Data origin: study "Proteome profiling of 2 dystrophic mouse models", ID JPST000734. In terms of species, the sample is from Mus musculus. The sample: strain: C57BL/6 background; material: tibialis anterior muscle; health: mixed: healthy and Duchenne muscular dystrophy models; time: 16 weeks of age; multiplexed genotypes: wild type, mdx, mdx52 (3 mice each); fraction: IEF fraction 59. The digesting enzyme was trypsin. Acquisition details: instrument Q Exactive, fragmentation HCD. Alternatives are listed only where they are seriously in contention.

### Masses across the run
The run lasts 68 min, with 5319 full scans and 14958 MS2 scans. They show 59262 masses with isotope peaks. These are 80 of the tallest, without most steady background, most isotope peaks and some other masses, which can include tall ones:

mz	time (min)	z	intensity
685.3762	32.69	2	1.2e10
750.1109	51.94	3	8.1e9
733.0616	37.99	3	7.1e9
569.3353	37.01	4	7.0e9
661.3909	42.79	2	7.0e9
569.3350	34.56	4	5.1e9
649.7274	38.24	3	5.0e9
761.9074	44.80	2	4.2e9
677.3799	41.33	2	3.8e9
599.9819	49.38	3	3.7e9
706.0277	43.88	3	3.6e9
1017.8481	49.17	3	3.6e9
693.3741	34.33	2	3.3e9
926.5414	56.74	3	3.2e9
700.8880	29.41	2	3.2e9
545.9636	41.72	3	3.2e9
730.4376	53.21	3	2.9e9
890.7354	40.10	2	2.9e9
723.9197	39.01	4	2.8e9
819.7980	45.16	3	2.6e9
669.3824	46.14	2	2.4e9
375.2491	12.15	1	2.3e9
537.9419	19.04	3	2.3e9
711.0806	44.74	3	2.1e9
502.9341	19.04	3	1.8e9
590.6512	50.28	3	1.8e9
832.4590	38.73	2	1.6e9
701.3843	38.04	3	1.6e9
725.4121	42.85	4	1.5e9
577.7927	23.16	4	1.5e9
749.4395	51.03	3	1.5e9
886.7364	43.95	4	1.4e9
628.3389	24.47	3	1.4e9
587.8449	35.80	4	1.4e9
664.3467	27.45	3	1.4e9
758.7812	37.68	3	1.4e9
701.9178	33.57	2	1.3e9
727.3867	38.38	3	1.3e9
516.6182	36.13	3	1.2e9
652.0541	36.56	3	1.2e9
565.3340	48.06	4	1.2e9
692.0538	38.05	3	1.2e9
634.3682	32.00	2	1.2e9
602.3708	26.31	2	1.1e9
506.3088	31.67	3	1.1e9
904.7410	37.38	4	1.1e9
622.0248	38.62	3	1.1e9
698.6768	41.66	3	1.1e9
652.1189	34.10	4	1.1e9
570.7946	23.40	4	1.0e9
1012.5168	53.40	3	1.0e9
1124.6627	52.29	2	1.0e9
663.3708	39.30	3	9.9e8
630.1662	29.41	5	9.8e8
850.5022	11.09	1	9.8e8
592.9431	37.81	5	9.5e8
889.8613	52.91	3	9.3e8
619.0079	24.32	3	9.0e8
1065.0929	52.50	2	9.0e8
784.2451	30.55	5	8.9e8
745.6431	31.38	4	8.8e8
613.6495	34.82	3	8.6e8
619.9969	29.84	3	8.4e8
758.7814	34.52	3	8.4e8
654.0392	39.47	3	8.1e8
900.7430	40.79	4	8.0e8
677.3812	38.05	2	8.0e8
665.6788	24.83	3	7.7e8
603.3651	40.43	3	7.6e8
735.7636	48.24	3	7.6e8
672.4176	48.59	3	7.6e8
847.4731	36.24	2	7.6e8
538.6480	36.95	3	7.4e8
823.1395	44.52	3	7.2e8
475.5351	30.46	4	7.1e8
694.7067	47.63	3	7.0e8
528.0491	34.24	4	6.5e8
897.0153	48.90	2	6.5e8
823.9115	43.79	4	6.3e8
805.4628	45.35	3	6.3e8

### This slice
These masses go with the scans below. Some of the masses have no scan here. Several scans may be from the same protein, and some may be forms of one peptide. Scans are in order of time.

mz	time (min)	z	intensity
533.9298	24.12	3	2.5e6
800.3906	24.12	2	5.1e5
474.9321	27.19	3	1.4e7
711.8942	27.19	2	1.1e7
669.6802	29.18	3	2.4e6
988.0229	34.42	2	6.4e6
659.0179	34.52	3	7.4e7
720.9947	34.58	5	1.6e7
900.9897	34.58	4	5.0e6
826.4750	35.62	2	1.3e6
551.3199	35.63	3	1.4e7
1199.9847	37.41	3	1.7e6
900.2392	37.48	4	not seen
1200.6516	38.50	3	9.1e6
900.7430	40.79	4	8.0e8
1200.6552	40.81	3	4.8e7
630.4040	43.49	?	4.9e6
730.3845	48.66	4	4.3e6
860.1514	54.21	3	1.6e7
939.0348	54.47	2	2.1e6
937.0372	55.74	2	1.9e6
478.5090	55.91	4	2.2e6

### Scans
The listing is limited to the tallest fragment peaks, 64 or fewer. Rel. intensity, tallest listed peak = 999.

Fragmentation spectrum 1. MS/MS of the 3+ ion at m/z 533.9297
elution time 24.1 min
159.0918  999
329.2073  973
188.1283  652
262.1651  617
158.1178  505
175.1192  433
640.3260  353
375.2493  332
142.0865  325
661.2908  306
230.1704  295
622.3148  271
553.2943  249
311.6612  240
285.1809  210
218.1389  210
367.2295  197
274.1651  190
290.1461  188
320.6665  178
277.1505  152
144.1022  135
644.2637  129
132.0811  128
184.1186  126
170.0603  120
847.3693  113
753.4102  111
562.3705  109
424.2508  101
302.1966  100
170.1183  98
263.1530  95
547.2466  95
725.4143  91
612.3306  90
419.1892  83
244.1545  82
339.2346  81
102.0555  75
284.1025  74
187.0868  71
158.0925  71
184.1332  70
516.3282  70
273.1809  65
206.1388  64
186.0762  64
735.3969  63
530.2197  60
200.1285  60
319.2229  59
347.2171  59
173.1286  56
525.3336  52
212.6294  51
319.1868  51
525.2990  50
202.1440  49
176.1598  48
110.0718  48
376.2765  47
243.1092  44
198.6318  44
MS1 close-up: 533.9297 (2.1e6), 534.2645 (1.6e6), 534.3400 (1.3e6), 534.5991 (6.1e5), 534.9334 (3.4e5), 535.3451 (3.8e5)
Best candidate: (+229.16)-HGESLWNQEN(+0.98)R, probability 99%
Source protein: Phosphoglycerate mutase 2 (Pgam2, O70250)
Assigned peaks: 102.06 -> imm(E), 110.07 -> imm(H), 158.09 -> y1-NH3+, 159.09 -> imm(W), 175.12 -> y1+, 184.12 -> b1++, 212.63 -> b2++, 230.17 -> tag ion, 243.11 -> internal NQ, 277.15 -> b3++, 290.15 -> y2+, 311.66 -> b4-H2O++, 320.67 -> b4++, 339.23 -> a1+, 367.23 -> b1+, 419.19 -> y3+, 424.25 -> b2+, 525.30 -> a3+, 530.22 -> y4-NH3+, 547.25 -> y4+, 553.29 -> b3+, 612.33 -> a4+, 622.31 -> b4-H2O+, 640.33 -> b4+, 644.26 -> y5-NH3+, 661.29 -> y5+, 725.41 -> a5+, 735.40 -> b5-H2O+, 753.41 -> b5+, 847.37 -> y6+

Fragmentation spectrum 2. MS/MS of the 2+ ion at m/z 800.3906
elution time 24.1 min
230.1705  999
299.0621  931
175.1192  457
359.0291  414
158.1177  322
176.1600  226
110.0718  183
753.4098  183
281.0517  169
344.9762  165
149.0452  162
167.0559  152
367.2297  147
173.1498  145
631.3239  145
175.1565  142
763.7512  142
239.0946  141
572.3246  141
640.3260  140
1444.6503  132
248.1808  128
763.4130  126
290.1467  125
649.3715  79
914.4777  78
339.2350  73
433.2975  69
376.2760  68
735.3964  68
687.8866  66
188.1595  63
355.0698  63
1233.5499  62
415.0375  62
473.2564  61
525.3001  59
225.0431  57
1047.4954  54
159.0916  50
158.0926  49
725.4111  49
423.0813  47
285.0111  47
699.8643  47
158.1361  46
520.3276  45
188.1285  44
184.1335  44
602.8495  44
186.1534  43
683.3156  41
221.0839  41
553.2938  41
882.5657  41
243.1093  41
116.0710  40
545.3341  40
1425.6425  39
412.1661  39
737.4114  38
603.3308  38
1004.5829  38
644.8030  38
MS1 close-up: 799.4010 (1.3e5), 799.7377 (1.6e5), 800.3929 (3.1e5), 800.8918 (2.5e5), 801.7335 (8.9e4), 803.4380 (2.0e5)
The same neutral mass as scan 1, at another charge and at about the same time. Shared peaks include that scan's b1+, b3+, b4+, b5+, y1+ and y2+.
Best candidate: (+229.16)-HGESLWNQEN(+0.98)R, probability 99%
Source protein: Phosphoglycerate mutase 2 (Pgam2, O70250)
Assigned peaks: 110.07 -> imm(H), 158.09 -> y1-NH3+, 159.09 -> imm(W), 175.12 -> y1+, 230.17 -> tag ion, 290.15 -> y2+, 339.24 -> a1+, 367.23 -> b1+, 525.30 -> a3+, 553.29 -> b3+, 640.33 -> b4+, 725.41 -> a5+, 735.40 -> b5-H2O+, 753.41 -> b5+, 1047.50 -> y8+, 1233.55 -> y10+

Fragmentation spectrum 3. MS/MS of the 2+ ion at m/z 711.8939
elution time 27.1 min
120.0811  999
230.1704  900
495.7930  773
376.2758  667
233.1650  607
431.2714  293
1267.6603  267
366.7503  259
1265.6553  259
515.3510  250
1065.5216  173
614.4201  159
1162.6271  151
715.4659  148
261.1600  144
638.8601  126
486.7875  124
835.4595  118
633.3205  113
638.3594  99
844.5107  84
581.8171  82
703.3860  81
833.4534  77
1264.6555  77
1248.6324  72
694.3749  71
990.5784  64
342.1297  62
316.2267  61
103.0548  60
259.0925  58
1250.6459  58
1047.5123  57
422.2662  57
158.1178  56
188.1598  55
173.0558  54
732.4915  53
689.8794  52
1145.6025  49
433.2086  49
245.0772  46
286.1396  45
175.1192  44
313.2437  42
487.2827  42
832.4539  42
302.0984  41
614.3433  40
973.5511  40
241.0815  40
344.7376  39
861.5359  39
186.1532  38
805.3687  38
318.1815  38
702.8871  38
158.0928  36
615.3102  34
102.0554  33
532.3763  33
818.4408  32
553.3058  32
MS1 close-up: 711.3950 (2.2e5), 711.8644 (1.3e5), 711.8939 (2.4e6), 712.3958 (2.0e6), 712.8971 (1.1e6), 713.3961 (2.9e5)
Best candidate: FLGDEETVRK(+229.16), probability 99%
Source protein: Phosphoglycerate mutase 2 (Pgam2, O70250) (or a close relative)
Assigned peaks: 102.06 -> imm(E), 120.08 -> imm(F), 173.06 -> internal GD, 230.17 -> tag ion, 233.17 -> a2+, 241.08 -> internal EE-H2O, 245.08 -> internal DE, 259.09 -> internal EE, 261.16 -> b2+, 286.14 -> internal LGD, 302.10 -> internal GDE, 318.18 -> b3+, 376.28 -> y1+, 422.27 -> y5-H2O++, 431.27 -> y5++, 433.21 -> b4+, 486.79 -> y6-H2O++, 487.28 -> y6-NH3++, 495.79 -> y6++, 515.35 -> y2-NH3+, 532.38 -> y2+, 553.31 -> y7++, 581.82 -> y8++, 614.42 -> y3-NH3+, 638.36 -> y9++, 638.86 -> y9++ 13C, 702.89 -> precursor-H2O++, 703.39 -> precursor-NH3++, 715.47 -> y4-NH3+, 732.49 -> y4+, 844.51 -> y5-NH3+, 861.54 -> y5+, 973.55 -> y6-NH3+, 990.58 -> y6+, 1047.51 -> b9+, 1145.60 -> y8-NH3+, 1162.63 -> y8+

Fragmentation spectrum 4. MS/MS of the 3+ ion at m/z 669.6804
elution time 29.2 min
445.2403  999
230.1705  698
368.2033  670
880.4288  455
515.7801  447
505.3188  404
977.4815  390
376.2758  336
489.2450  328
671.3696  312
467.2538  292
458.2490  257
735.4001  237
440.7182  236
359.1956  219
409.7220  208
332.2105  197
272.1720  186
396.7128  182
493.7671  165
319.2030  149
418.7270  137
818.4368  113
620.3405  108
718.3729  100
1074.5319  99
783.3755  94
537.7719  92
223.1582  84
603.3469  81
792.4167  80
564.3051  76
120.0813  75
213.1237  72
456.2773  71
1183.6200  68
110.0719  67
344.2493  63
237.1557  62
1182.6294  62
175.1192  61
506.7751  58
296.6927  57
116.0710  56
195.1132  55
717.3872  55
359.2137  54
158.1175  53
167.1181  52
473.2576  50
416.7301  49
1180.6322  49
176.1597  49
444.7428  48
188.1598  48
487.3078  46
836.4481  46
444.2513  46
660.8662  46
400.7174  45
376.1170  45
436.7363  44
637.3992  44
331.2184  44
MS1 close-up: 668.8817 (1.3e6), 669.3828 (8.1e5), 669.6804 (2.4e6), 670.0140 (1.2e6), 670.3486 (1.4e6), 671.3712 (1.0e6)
Best candidate: (+229.16)-RSFDTPPPPM(+31.99)DEK(+229.16), probability 90%
Source protein: Phosphoglycerate mutase 2 (Pgam2, O70250)
Assigned peaks: 120.08 -> imm(F), 167.12 -> internal PP-CO, 195.11 -> internal PP, 230.17 -> tag ion, 237.16 -> b2++, 359.20 -> b4-H2O++, 368.20 -> b4++, 376.12 -> internal PM(+31.99)D, 376.28 -> y1+, 409.72 -> b5-H2O++, 418.73 -> b5++, 440.72 -> y5++, 456.28 -> b2-NH3+, 458.25 -> b6-H2O++, 467.25 -> b6++, 487.31 -> y2-H2O+, 489.25 -> y6++, 505.32 -> y2+, 506.78 -> b7-H2O++, 515.78 -> b7++, 537.77 -> y7++, 564.31 -> b8++, 603.35 -> b3-NH3+, 620.34 -> y3+, 717.39 -> b4-H2O+, 718.37 -> b4-NH3+, 735.40 -> b4+, 783.38 -> y4+, 818.44 -> b5-H2O+, 836.45 -> b5+, 880.43 -> y5+, 977.48 -> y6+, 1074.53 -> y7+

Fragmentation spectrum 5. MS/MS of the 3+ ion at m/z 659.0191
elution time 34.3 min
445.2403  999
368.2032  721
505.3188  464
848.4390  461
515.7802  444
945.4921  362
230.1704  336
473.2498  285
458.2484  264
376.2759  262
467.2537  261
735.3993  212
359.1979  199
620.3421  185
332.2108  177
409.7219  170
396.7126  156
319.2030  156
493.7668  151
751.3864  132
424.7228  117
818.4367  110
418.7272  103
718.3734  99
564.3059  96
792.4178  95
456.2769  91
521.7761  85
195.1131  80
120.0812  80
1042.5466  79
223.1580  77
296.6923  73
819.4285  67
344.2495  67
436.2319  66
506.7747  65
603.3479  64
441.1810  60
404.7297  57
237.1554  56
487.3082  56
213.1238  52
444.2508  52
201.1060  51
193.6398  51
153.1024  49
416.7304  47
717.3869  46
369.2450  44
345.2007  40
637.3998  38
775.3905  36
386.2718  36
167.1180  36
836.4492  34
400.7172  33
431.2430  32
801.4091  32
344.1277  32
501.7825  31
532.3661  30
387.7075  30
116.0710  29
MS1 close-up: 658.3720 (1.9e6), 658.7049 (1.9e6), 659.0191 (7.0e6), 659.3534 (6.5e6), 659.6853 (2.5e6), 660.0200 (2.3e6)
Against scan 4, the neutral mass is about 31.98 Da lighter. The peaks in common include scan 4's b5+, b5++, b6++, b7++, b8++, y1+, y2+ and y3+. Moved by the same mass, divided by the ion's charge: that scan's y4+ to 751.39, y5+ to 848.44, y5++ to 424.72, y6+ to 945.49, y6++ to 473.25.
Best candidate: (+229.16)-RSFDTPPPPMDEK(+229.16), probability 99%
Source protein: Phosphoglycerate mutase 2 (Pgam2, O70250)
Assigned peaks: 120.08 -> imm(F), 167.12 -> internal PP-CO, 193.64 -> b1++, 195.11 -> internal PP, 230.17 -> tag ion, 237.16 -> b2++, 344.13 -> internal PMD, 359.20 -> b4-H2O++, 368.20 -> b4++, 376.28 -> y1+, 386.27 -> b1+, 409.72 -> b5-H2O++, 418.73 -> b5++, 424.72 -> y5++, 441.18 -> internal PPMD, 456.28 -> b2-NH3+, 458.25 -> b6-H2O++, 467.25 -> b6++, 473.25 -> y6++, 487.31 -> y2-H2O+, 505.32 -> y2+, 506.77 -> b7-H2O++, 515.78 -> b7++, 521.78 -> y7++, 564.31 -> b8++, 603.35 -> b3-NH3+, 620.34 -> y3+, 717.39 -> b4-H2O+, 718.37 -> b4-NH3+, 735.40 -> b4+, 751.39 -> y4+, 818.44 -> b5-H2O+, 819.43 -> b5-NH3+, 836.45 -> b5+, 848.44 -> y5+, 945.49 -> y6+, 1042.55 -> y7+

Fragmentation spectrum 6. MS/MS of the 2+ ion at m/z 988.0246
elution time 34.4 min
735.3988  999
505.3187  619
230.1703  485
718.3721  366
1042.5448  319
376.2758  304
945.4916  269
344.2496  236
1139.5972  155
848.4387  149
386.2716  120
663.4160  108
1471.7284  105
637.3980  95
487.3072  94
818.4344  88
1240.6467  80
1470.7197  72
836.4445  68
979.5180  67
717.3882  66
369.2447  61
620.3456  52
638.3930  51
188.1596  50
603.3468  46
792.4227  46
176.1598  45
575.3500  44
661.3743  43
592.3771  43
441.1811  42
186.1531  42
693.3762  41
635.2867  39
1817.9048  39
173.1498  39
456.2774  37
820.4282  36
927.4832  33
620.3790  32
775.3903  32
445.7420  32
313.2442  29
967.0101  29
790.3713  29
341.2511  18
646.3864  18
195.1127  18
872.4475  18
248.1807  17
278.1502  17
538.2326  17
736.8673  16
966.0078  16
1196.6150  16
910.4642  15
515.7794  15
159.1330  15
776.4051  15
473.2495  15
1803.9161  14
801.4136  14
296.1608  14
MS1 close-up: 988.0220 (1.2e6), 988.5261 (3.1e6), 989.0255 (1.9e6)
Same neutral mass as scan 5, in a different charge state and at about the same time. The peaks in common include that scan's b7++, y1+, y2+, y3+, y5+, y6+, y6++ and y7+.
Best candidate: (+229.16)-RSFDTPPPPMDEK(+229.16), probability 99%
Source protein: Phosphoglycerate mutase 2 (Pgam2, O70250)
Assigned peaks: 195.11 -> internal PP, 230.17 -> tag ion, 278.15 -> internal TPP-H2O, 296.16 -> internal TPP, 376.28 -> y1+, 386.27 -> b1+, 441.18 -> internal PPMD, 456.28 -> b2-NH3+, 473.25 -> y6++, 487.31 -> y2-H2O+, 505.32 -> y2+, 515.78 -> b7++, 538.23 -> internal PPPMD, 592.38 -> a3+, 603.35 -> b3-NH3+, 620.35 -> y3+, 635.29 -> internal PPPPMD, 717.39 -> b4-H2O+, 718.37 -> b4-NH3+, 735.40 -> b4+, 818.43 -> b5-H2O+, 836.44 -> b5+, 848.44 -> y5+, 927.48 -> y6-H2O+, 945.49 -> y6+, 979.52 -> precursor-NH3++, 1042.54 -> y7+, 1139.60 -> y8+, 1240.65 -> y9+, 1470.72 -> b11+, 1471.73 -> b11+ 13C

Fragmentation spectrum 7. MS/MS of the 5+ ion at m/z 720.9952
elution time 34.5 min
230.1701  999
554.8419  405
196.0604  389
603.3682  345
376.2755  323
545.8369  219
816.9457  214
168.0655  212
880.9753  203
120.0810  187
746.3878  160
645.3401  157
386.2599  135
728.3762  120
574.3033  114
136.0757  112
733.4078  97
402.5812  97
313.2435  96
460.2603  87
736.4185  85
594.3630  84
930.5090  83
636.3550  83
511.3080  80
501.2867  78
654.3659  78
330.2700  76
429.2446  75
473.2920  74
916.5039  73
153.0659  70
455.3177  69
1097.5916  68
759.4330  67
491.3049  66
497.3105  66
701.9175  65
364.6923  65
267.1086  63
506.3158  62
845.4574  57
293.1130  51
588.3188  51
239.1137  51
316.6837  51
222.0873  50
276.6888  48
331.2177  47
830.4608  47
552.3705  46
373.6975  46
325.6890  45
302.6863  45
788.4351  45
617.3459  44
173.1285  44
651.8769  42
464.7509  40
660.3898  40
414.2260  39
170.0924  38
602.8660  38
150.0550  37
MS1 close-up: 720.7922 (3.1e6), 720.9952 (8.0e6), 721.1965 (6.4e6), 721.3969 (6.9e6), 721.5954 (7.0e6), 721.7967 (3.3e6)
Best candidate: (+229.16)-TEGGTTVTVK(+229.16)DDQVYPMNPPK(+229.16)YDK(+229.16) selected as M+1, probability 85%; alternatively something unlisted, probability 15%
Source protein: Myosin-1 (Myh1, Q5SX40)
Assigned peaks: 136.08 -> imm(Y), 230.17 -> tag ion, 331.22 -> b1+, 376.28 -> y1+, 402.58 -> y6+++, 460.26 -> b2+, 473.29 -> y2-H2O+, 491.30 -> y2+, 497.31 -> y4-H2O++, 506.32 -> y4++, 545.84 -> y5-H2O++, 552.37 -> internal PPK(+229.16), 554.84 -> y5++, 574.30 -> b4+, 588.32 -> internal K(+229.16)DD, 594.36 -> y6-H2O++, 603.37 -> y6++, 636.36 -> y3-H2O+, 651.88 -> y7-NH3++, 654.37 -> y3+, 660.39 -> y7++, 733.41 -> internal PK(+229.16)YD, 830.46 -> internal PPK(+229.16)YD

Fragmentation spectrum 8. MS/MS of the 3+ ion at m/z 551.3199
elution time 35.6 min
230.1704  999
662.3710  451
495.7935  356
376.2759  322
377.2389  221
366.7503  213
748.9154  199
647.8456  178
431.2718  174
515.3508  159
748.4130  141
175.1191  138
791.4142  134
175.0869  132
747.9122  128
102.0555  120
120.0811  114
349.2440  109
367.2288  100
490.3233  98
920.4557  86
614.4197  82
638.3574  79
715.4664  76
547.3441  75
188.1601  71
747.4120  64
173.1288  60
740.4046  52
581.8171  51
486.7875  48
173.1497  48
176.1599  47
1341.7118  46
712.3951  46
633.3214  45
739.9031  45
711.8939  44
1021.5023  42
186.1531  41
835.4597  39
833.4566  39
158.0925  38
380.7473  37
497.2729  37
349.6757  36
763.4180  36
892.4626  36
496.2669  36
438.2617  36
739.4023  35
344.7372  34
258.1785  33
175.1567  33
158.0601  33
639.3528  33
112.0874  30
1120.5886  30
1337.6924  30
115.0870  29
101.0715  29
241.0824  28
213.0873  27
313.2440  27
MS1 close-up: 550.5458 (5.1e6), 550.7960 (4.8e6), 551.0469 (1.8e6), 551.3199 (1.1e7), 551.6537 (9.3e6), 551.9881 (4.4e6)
Compared with scan 3, the neutral mass is about 229.16 Da heavier. Shared peaks include scan 3's y1+, y5++, y6++, y8++ and y9++. Moved by the same mass: that scan's b2+ to 490.32, b3+ to 547.34, b4+ to 662.37.
Best candidate: (+229.16)-FLGDEETVRK(+229.16), probability 99%
Source protein: Phosphoglycerate mutase 2 (Pgam2, O70250) (or a close relative)
Assigned peaks: 102.06 -> imm(E), 112.09 -> imm(R-NH3), 120.08 -> imm(F), 230.17 -> tag ion, 258.18 -> y2-NH3++, 349.24 -> a1+, 366.75 -> y4++, 376.28 -> y1+, 377.24 -> b1+, 431.27 -> y5++, 486.79 -> y6-H2O++, 490.32 -> b2+, 495.79 -> y6++, 515.35 -> y2-NH3+, 547.34 -> b3+, 581.82 -> y8++, 614.42 -> y3-NH3+, 638.36 -> y9++, 662.37 -> b4+, 715.47 -> y4-NH3+, 763.42 -> a5+, 791.41 -> b5+, 892.46 -> a6+, 920.46 -> b6+, 1021.50 -> b7+

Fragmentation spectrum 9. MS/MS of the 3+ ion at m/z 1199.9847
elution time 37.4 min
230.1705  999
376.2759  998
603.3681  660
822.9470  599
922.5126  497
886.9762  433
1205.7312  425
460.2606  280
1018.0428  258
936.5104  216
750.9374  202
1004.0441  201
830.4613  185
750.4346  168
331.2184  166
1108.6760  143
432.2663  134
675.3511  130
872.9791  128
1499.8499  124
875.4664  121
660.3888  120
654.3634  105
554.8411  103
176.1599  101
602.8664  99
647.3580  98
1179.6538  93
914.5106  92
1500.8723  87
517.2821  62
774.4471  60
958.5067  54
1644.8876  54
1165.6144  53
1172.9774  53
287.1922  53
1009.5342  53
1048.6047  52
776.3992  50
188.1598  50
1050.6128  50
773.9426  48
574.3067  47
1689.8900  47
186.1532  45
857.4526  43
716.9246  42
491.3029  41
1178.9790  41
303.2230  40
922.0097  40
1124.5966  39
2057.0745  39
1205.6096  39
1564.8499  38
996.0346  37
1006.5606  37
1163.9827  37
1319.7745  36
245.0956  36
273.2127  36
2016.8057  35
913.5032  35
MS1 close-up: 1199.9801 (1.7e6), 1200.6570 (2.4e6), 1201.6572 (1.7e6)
Best candidate: (+229.16)-TEGGTTVTVK(+229.16)DD(-18.01)QVYPM(+15.99)NPPK(+229.16)YDK(+229.16), probability 65%; alternatively (+229.16)-TEGGTTVTVK(+229.16)DD(-18.01)QVYP(+15.99)MNPPK(+229.16)YDK(+229.16), probability 15%; alternatively (+229.16)-TEGGTTVTVK(+229.16)D(-18.01)DQVYPM(+15.99)NPPK(+229.16)YDK(+229.16), probability 10%
Source protein: Myosin-1 (Myh1, Q5SX40)
Assigned peaks (top candidate): 230.17 -> tag ion, 245.10 -> internal PM(+15.99), 303.22 -> a1+, 331.22 -> b1+, 376.28 -> y1+, 432.27 -> a2+, 460.26 -> b2+, 491.30 -> y2+, 517.28 -> b3+, 554.84 -> y5++, 574.31 -> b4+, 603.37 -> y6++, 647.36 -> a5+, 654.36 -> y3+, 660.39 -> y7++, 675.35 -> b5+, 716.92 -> b10++, 776.40 -> b6+, 822.95 -> b12++, 830.46 -> internal PPK(+229.16)YD, 857.45 -> b7-H2O+, 875.47 -> b7+, 886.98 -> b13++, 913.50 -> y11++, 936.51 -> b14++, 958.51 -> b8-H2O+, 1009.53 -> b15-NH3++, 1018.04 -> b15++, 1108.68 -> y5+, 1205.73 -> y6+, 1319.77 -> y7+, 1644.89 -> b12+

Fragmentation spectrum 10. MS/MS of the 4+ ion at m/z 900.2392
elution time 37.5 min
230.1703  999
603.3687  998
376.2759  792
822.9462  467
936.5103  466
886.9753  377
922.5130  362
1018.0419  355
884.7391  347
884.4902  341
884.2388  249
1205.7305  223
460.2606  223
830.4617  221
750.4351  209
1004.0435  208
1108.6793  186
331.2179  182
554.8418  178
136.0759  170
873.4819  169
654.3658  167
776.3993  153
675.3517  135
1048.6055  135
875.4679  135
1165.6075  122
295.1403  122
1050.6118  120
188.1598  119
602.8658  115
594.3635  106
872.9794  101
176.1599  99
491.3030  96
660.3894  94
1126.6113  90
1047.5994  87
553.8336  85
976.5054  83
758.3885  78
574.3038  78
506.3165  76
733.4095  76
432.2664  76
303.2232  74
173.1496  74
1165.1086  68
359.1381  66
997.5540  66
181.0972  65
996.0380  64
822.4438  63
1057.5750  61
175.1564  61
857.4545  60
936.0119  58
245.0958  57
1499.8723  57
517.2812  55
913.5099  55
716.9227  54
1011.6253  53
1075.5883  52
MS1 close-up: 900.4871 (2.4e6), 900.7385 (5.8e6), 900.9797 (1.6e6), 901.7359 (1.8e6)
Best candidate: no peptide assigned

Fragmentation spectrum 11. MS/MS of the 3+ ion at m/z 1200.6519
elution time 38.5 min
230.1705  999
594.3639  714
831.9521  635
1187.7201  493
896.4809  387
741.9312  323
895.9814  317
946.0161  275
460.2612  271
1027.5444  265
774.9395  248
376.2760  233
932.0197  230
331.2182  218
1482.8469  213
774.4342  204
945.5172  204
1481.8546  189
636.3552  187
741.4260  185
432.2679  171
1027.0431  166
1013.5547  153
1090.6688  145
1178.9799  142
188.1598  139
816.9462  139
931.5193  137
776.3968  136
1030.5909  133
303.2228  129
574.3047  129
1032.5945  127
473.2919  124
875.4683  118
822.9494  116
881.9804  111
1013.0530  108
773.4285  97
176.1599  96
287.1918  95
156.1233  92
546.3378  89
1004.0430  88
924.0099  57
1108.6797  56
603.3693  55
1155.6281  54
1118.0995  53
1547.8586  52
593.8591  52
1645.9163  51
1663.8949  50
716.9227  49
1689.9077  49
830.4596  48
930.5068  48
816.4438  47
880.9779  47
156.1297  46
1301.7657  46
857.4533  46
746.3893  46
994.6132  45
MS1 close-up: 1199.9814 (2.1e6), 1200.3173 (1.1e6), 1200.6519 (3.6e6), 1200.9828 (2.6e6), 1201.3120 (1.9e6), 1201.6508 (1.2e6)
Best candidate: (+229.16)-TEGGTTVTVK(+229.16)DDQVYPMNPPK(+229.16)YDK(+229.16), probability 99%
Source protein: Myosin-1 (Myh1, Q5SX40)
Assigned peaks: 230.17 -> tag ion, 303.22 -> a1+, 331.22 -> b1+, 376.28 -> y1+, 432.27 -> a2+, 460.26 -> b2+, 473.29 -> y2-H2O+, 574.30 -> b4+, 594.36 -> y6-H2O++, 603.37 -> y6++, 636.36 -> y3-H2O+, 716.92 -> b10++, 774.43 -> b11++, 774.94 -> b11++ 13C, 776.40 -> b6+, 822.95 -> b12-H2O++, 830.46 -> internal PPK(+229.16)YD, 831.95 -> b12++, 857.45 -> b7-H2O+, 875.47 -> b7+, 895.98 -> b13++, 896.48 -> b13++ 13C, 945.52 -> b14++, 946.02 -> b14++ 13C, 1027.04 -> b15++, 1027.54 -> b15++ 13C, 1090.67 -> y5-H2O+, 1108.68 -> y5+, 1187.72 -> y6-H2O+, 1301.77 -> y7-H2O+, 1547.86 -> b11+

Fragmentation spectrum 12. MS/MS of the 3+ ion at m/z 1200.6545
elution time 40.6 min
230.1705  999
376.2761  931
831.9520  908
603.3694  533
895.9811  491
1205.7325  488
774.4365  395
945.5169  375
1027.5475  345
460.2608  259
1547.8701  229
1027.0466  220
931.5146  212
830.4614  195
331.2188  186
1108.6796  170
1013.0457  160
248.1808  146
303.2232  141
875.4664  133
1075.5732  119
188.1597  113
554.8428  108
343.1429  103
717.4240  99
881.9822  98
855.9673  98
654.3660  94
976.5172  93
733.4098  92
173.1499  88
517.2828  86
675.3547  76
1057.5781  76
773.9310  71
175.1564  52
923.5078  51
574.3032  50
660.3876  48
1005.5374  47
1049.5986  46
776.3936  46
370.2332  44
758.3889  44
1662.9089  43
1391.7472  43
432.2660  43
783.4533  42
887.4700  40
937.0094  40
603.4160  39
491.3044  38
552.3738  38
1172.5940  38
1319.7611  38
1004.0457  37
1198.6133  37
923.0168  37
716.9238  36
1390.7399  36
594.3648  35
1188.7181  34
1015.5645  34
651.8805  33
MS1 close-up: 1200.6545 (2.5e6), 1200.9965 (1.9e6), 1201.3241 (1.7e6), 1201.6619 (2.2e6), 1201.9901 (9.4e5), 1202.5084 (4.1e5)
Same precursor as scan 11, but 2 min later. Recurring here: scan 11's b11++, b12++, b13++, b14++, b15++, y1+, y5+ and y6++.
Best candidate: (+229.16)-TEGGTTVTVK(+229.16)DDQVYPMNPPK(+229.16)YDK(+229.16), probability 99%
Source protein: Myosin-1 (Myh1, Q5SX40)
Assigned peaks: 230.17 -> tag ion, 303.22 -> a1+, 331.22 -> b1+, 343.14 -> internal PMN, 376.28 -> y1+, 432.27 -> a2+, 460.26 -> b2+, 491.30 -> y2+, 517.28 -> b3+, 552.37 -> internal PPK(+229.16), 554.84 -> y5++, 574.30 -> b4+, 594.36 -> y6-H2O++, 603.37 -> y6++, 651.88 -> y7-NH3++, 654.37 -> y3+, 660.39 -> y7++, 675.35 -> b5+, 716.92 -> b10++, 733.41 -> internal PK(+229.16)YD, 758.39 -> b6-H2O+, 774.44 -> b11++, 776.39 -> b6+, 830.46 -> internal PPK(+229.16)YD, 831.95 -> b12++, 855.97 -> y10++, 875.47 -> b7+, 887.47 -> b13-NH3++, 895.98 -> b13++, 937.01 -> b14-NH3++, 945.52 -> b14++, 976.52 -> b8+, 1027.05 -> b15++, 1027.55 -> b15++ 13C, 1057.58 -> b9-H2O+, 1075.57 -> b9+, 1108.68 -> y5+, 1205.73 -> y6+, 1319.76 -> y7+, 1547.87 -> b11+, 1662.91 -> b12+

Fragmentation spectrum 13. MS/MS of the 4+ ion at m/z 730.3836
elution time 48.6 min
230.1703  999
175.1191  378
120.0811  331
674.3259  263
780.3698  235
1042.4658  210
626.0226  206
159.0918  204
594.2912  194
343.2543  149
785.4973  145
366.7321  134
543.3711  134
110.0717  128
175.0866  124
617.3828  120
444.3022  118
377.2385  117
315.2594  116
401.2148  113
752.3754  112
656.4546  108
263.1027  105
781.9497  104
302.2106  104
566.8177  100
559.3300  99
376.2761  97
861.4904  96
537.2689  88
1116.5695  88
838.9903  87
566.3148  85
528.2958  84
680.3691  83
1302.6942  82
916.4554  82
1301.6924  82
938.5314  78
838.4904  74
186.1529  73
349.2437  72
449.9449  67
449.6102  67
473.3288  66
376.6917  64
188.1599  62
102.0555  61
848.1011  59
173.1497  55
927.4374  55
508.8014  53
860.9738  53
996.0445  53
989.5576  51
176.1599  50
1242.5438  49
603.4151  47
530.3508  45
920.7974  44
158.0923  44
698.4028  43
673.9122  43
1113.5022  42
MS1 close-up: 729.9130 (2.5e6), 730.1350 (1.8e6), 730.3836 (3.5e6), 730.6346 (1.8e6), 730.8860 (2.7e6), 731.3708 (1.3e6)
Best candidate: (+229.16)-FC(+57.02)GWFDAELSEK(+229.16)GAEEAK(+229.16)R selected as M+1, probability 99%
Source protein: Phosphoglycerate mutase 2 (Pgam2, O70250)
Assigned peaks: 102.06 -> imm(E), 120.08 -> imm(F), 158.09 -> y1-NH3+, 159.09 -> imm(W), 175.12 -> y1+, 230.17 -> tag ion, 263.10 -> internal FD, 302.21 -> y3++, 349.24 -> a1+, 366.73 -> y4++, 377.24 -> b1+, 449.61 -> y8+++, 449.94 -> y8+++ 13C, 537.27 -> b2+, 559.33 -> y11+++, 594.29 -> b3+, 603.42 -> y3+, 626.02 -> y13+++, 673.91 -> y8++, 752.38 -> a4+, 780.37 -> b4+, 781.95 -> y10++, 838.49 -> y11++, 838.99 -> y11++ 13C, 927.44 -> b5+, 938.53 -> y13++, 989.56 -> y7+, 996.04 -> y14++, 1042.47 -> b6+, 1113.50 -> b7+, 1242.54 -> b8+

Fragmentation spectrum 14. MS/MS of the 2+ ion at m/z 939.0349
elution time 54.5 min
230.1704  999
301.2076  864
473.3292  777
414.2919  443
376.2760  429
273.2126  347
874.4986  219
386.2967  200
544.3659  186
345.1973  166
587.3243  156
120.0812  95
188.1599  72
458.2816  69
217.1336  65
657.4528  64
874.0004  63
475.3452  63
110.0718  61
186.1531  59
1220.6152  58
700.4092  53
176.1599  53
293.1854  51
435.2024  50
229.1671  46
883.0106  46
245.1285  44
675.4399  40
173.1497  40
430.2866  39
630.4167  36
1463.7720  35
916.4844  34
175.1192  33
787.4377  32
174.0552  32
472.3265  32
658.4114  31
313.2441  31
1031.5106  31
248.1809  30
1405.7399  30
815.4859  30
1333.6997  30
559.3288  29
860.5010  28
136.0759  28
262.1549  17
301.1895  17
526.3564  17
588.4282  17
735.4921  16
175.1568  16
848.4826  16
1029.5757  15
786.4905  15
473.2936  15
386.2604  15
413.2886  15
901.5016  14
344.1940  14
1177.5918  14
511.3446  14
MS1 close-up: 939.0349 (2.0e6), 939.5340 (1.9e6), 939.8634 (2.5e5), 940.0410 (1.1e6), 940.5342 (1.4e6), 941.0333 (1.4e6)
Best candidate: (+229.16)-ALPFW(+3.99)NEEIAPK(+229.16), probability 90%
Source protein: Phosphoglycerate mutase 2 (Pgam2, O70250)
Assigned peaks: 120.08 -> imm(F), 217.13 -> internal PF-CO, 230.17 -> tag ion, 245.13 -> internal PF, 273.21 -> a1+, 301.21 -> b1+, 376.28 -> y1+, 386.30 -> a2+, 414.29 -> b2+, 435.20 -> internal PFW(+3.99), 473.33 -> y2+, 511.34 -> b3+, 526.36 -> y3-H2O+, 544.37 -> y3+, 630.42 -> a4+, 657.45 -> y4+, 658.41 -> b4+, 786.49 -> y5+, 848.48 -> b5+, 1029.58 -> y7+, 1220.62 -> b8+, 1333.70 -> b9+, 1463.77 -> y10+

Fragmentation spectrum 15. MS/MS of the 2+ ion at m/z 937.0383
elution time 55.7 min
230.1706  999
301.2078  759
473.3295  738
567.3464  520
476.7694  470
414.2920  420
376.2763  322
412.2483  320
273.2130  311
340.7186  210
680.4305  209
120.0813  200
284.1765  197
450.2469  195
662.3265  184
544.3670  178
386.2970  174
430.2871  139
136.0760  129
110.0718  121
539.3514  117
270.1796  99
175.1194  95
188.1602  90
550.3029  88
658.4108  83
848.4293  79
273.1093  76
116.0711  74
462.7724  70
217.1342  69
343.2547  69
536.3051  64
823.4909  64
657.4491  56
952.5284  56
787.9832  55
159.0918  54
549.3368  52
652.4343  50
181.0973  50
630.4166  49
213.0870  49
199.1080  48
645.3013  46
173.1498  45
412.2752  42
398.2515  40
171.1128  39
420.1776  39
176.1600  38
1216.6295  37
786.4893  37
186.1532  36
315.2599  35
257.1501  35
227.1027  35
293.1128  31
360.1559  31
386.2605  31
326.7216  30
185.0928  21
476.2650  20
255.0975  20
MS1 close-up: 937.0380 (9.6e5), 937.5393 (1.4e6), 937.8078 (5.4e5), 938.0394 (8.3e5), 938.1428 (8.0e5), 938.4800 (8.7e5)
Relative to scan 14, this peptide measures about 3.99 Da lighter. Recurring here: that scan's b1+, b2+, b4+, y1+, y2+, y3+, y4+ and y5+. Moved by the same mass: scan 14's b8+ to 1216.63.
Best candidate: (+229.16)-ALPFWNEEIAPK(+229.16), probability 99%
Source protein: Phosphoglycerate mutase 2 (Pgam2, O70250)
Assigned peaks: 120.08 -> imm(F), 159.09 -> imm(W), 230.17 -> tag ion, 273.21 -> a1+, 301.21 -> b1+, 376.28 -> y1+, 386.30 -> a2+, 414.29 -> b2+, 473.33 -> y2+, 544.37 -> y3+, 630.42 -> a4+, 657.45 -> y4+, 658.41 -> b4+, 786.49 -> y5+, 1216.63 -> b8+

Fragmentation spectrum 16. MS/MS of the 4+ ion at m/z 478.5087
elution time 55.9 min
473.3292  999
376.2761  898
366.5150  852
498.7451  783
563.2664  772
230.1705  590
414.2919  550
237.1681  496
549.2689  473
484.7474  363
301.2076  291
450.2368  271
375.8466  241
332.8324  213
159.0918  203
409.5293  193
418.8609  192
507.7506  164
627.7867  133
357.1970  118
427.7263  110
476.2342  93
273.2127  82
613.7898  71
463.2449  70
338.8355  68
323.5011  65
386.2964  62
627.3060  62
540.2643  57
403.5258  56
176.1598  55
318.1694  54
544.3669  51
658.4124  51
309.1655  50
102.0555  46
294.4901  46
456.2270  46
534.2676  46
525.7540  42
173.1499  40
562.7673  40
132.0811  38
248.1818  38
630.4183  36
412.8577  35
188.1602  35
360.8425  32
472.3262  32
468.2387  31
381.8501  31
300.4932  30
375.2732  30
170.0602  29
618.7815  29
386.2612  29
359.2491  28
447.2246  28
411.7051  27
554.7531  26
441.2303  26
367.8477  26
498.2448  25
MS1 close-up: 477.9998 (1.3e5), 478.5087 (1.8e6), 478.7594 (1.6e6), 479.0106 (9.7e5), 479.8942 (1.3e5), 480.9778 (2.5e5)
Compared with scan 15, this peptide measures about 37.94 Da heavier. The peaks in common include scan 15's b1+, b2+, b4+, y1+, y2+ and y3+.
Best candidate: (+229.16)-ALPFWNEEIAPK(+229.16) with a calcium ion in place of two protons (+37.947 Da) (unlocalised), probability 90%
Source protein: Phosphoglycerate mutase 2 (Pgam2, O70250)
Assigned peaks: 102.06 -> imm(E), 159.09 -> imm(W), 230.17 -> tag ion, 237.17 -> y2++, 273.21 -> a1+, 301.21 -> b1+, 359.25 -> y1-NH3+, 376.28 -> y1+, 386.30 -> a2+, 414.29 -> b2+, 468.24 -> y6-H2O++, 473.33 -> y2+, 525.75 -> y7-NH3++, 534.27 -> y7++, 544.37 -> y3+, 627.31 -> y8++, 630.42 -> a4+, 658.41 -> b4+

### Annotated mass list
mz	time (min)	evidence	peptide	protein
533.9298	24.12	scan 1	(+229.16)-HGESLWNQEN(+0.98)R	Pgam2
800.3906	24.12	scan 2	(+229.16)-HGESLWNQEN(+0.98)R	Pgam2
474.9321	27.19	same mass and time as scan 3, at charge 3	FLGDEETVRK(+229.16)	Pgam2 (or a close relative)
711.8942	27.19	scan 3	FLGDEETVRK(+229.16)	Pgam2 (or a close relative)
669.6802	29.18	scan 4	(+229.16)-RSFDTPPPPM(+31.99)DEK(+229.16)	Pgam2
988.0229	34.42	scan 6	(+229.16)-RSFDTPPPPMDEK(+229.16)	Pgam2
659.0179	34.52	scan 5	(+229.16)-RSFDTPPPPMDEK(+229.16)	Pgam2
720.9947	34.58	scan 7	(+229.16)-TEGGTTVTVK(+229.16)DDQVYPMNPPK(+229.16)YDK(+229.16) selected as M+1	Myh1
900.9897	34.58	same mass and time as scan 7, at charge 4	(+229.16)-TEGGTTVTVK(+229.16)DDQVYPMNPPK(+229.16)YDK(+229.16) selected as M+1	Myh1
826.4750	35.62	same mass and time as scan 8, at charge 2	(+229.16)-FLGDEETVRK(+229.16)	Pgam2 (or a close relative)
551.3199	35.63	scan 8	(+229.16)-FLGDEETVRK(+229.16)	Pgam2 (or a close relative)
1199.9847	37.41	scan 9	(+229.16)-TEGGTTVTVK(+229.16)DD(-18.01)QVYPM(+15.99)NPPK(+229.16)YDK(+229.16) (site uncertain)	Myh1
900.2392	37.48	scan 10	unknown	-
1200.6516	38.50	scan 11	(+229.16)-TEGGTTVTVK(+229.16)DDQVYPMNPPK(+229.16)YDK(+229.16)	Myh1
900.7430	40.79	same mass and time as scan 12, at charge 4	(+229.16)-TEGGTTVTVK(+229.16)DDQVYPMNPPK(+229.16)YDK(+229.16)	Myh1
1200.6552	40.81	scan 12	(+229.16)-TEGGTTVTVK(+229.16)DDQVYPMNPPK(+229.16)YDK(+229.16)	Myh1
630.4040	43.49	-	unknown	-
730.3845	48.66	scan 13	(+229.16)-FC(+57.02)GWFDAELSEK(+229.16)GAEEAK(+229.16)R selected as M+1	Pgam2
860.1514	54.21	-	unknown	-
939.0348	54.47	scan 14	(+229.16)-ALPFW(+3.99)NEEIAPK(+229.16)	Pgam2
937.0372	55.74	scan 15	(+229.16)-ALPFWNEEIAPK(+229.16)	Pgam2
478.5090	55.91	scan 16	(+229.16)-ALPFWNEEIAPK(+229.16) + a calcium ion in place of two protons (+37.947 Da) (site open)	Pgam2

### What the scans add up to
- Scans 1, 2, 3, 4, 5, 6, 8, 13, 14, 15 and 16: 5 peptides of Phosphoglycerate mutase 2 (Pgam2, O70250). These scans cover residues 11-40, 117-129, 163-174 and 232-241 of its 253 residues. 1 of the peptides could also come from a close relative.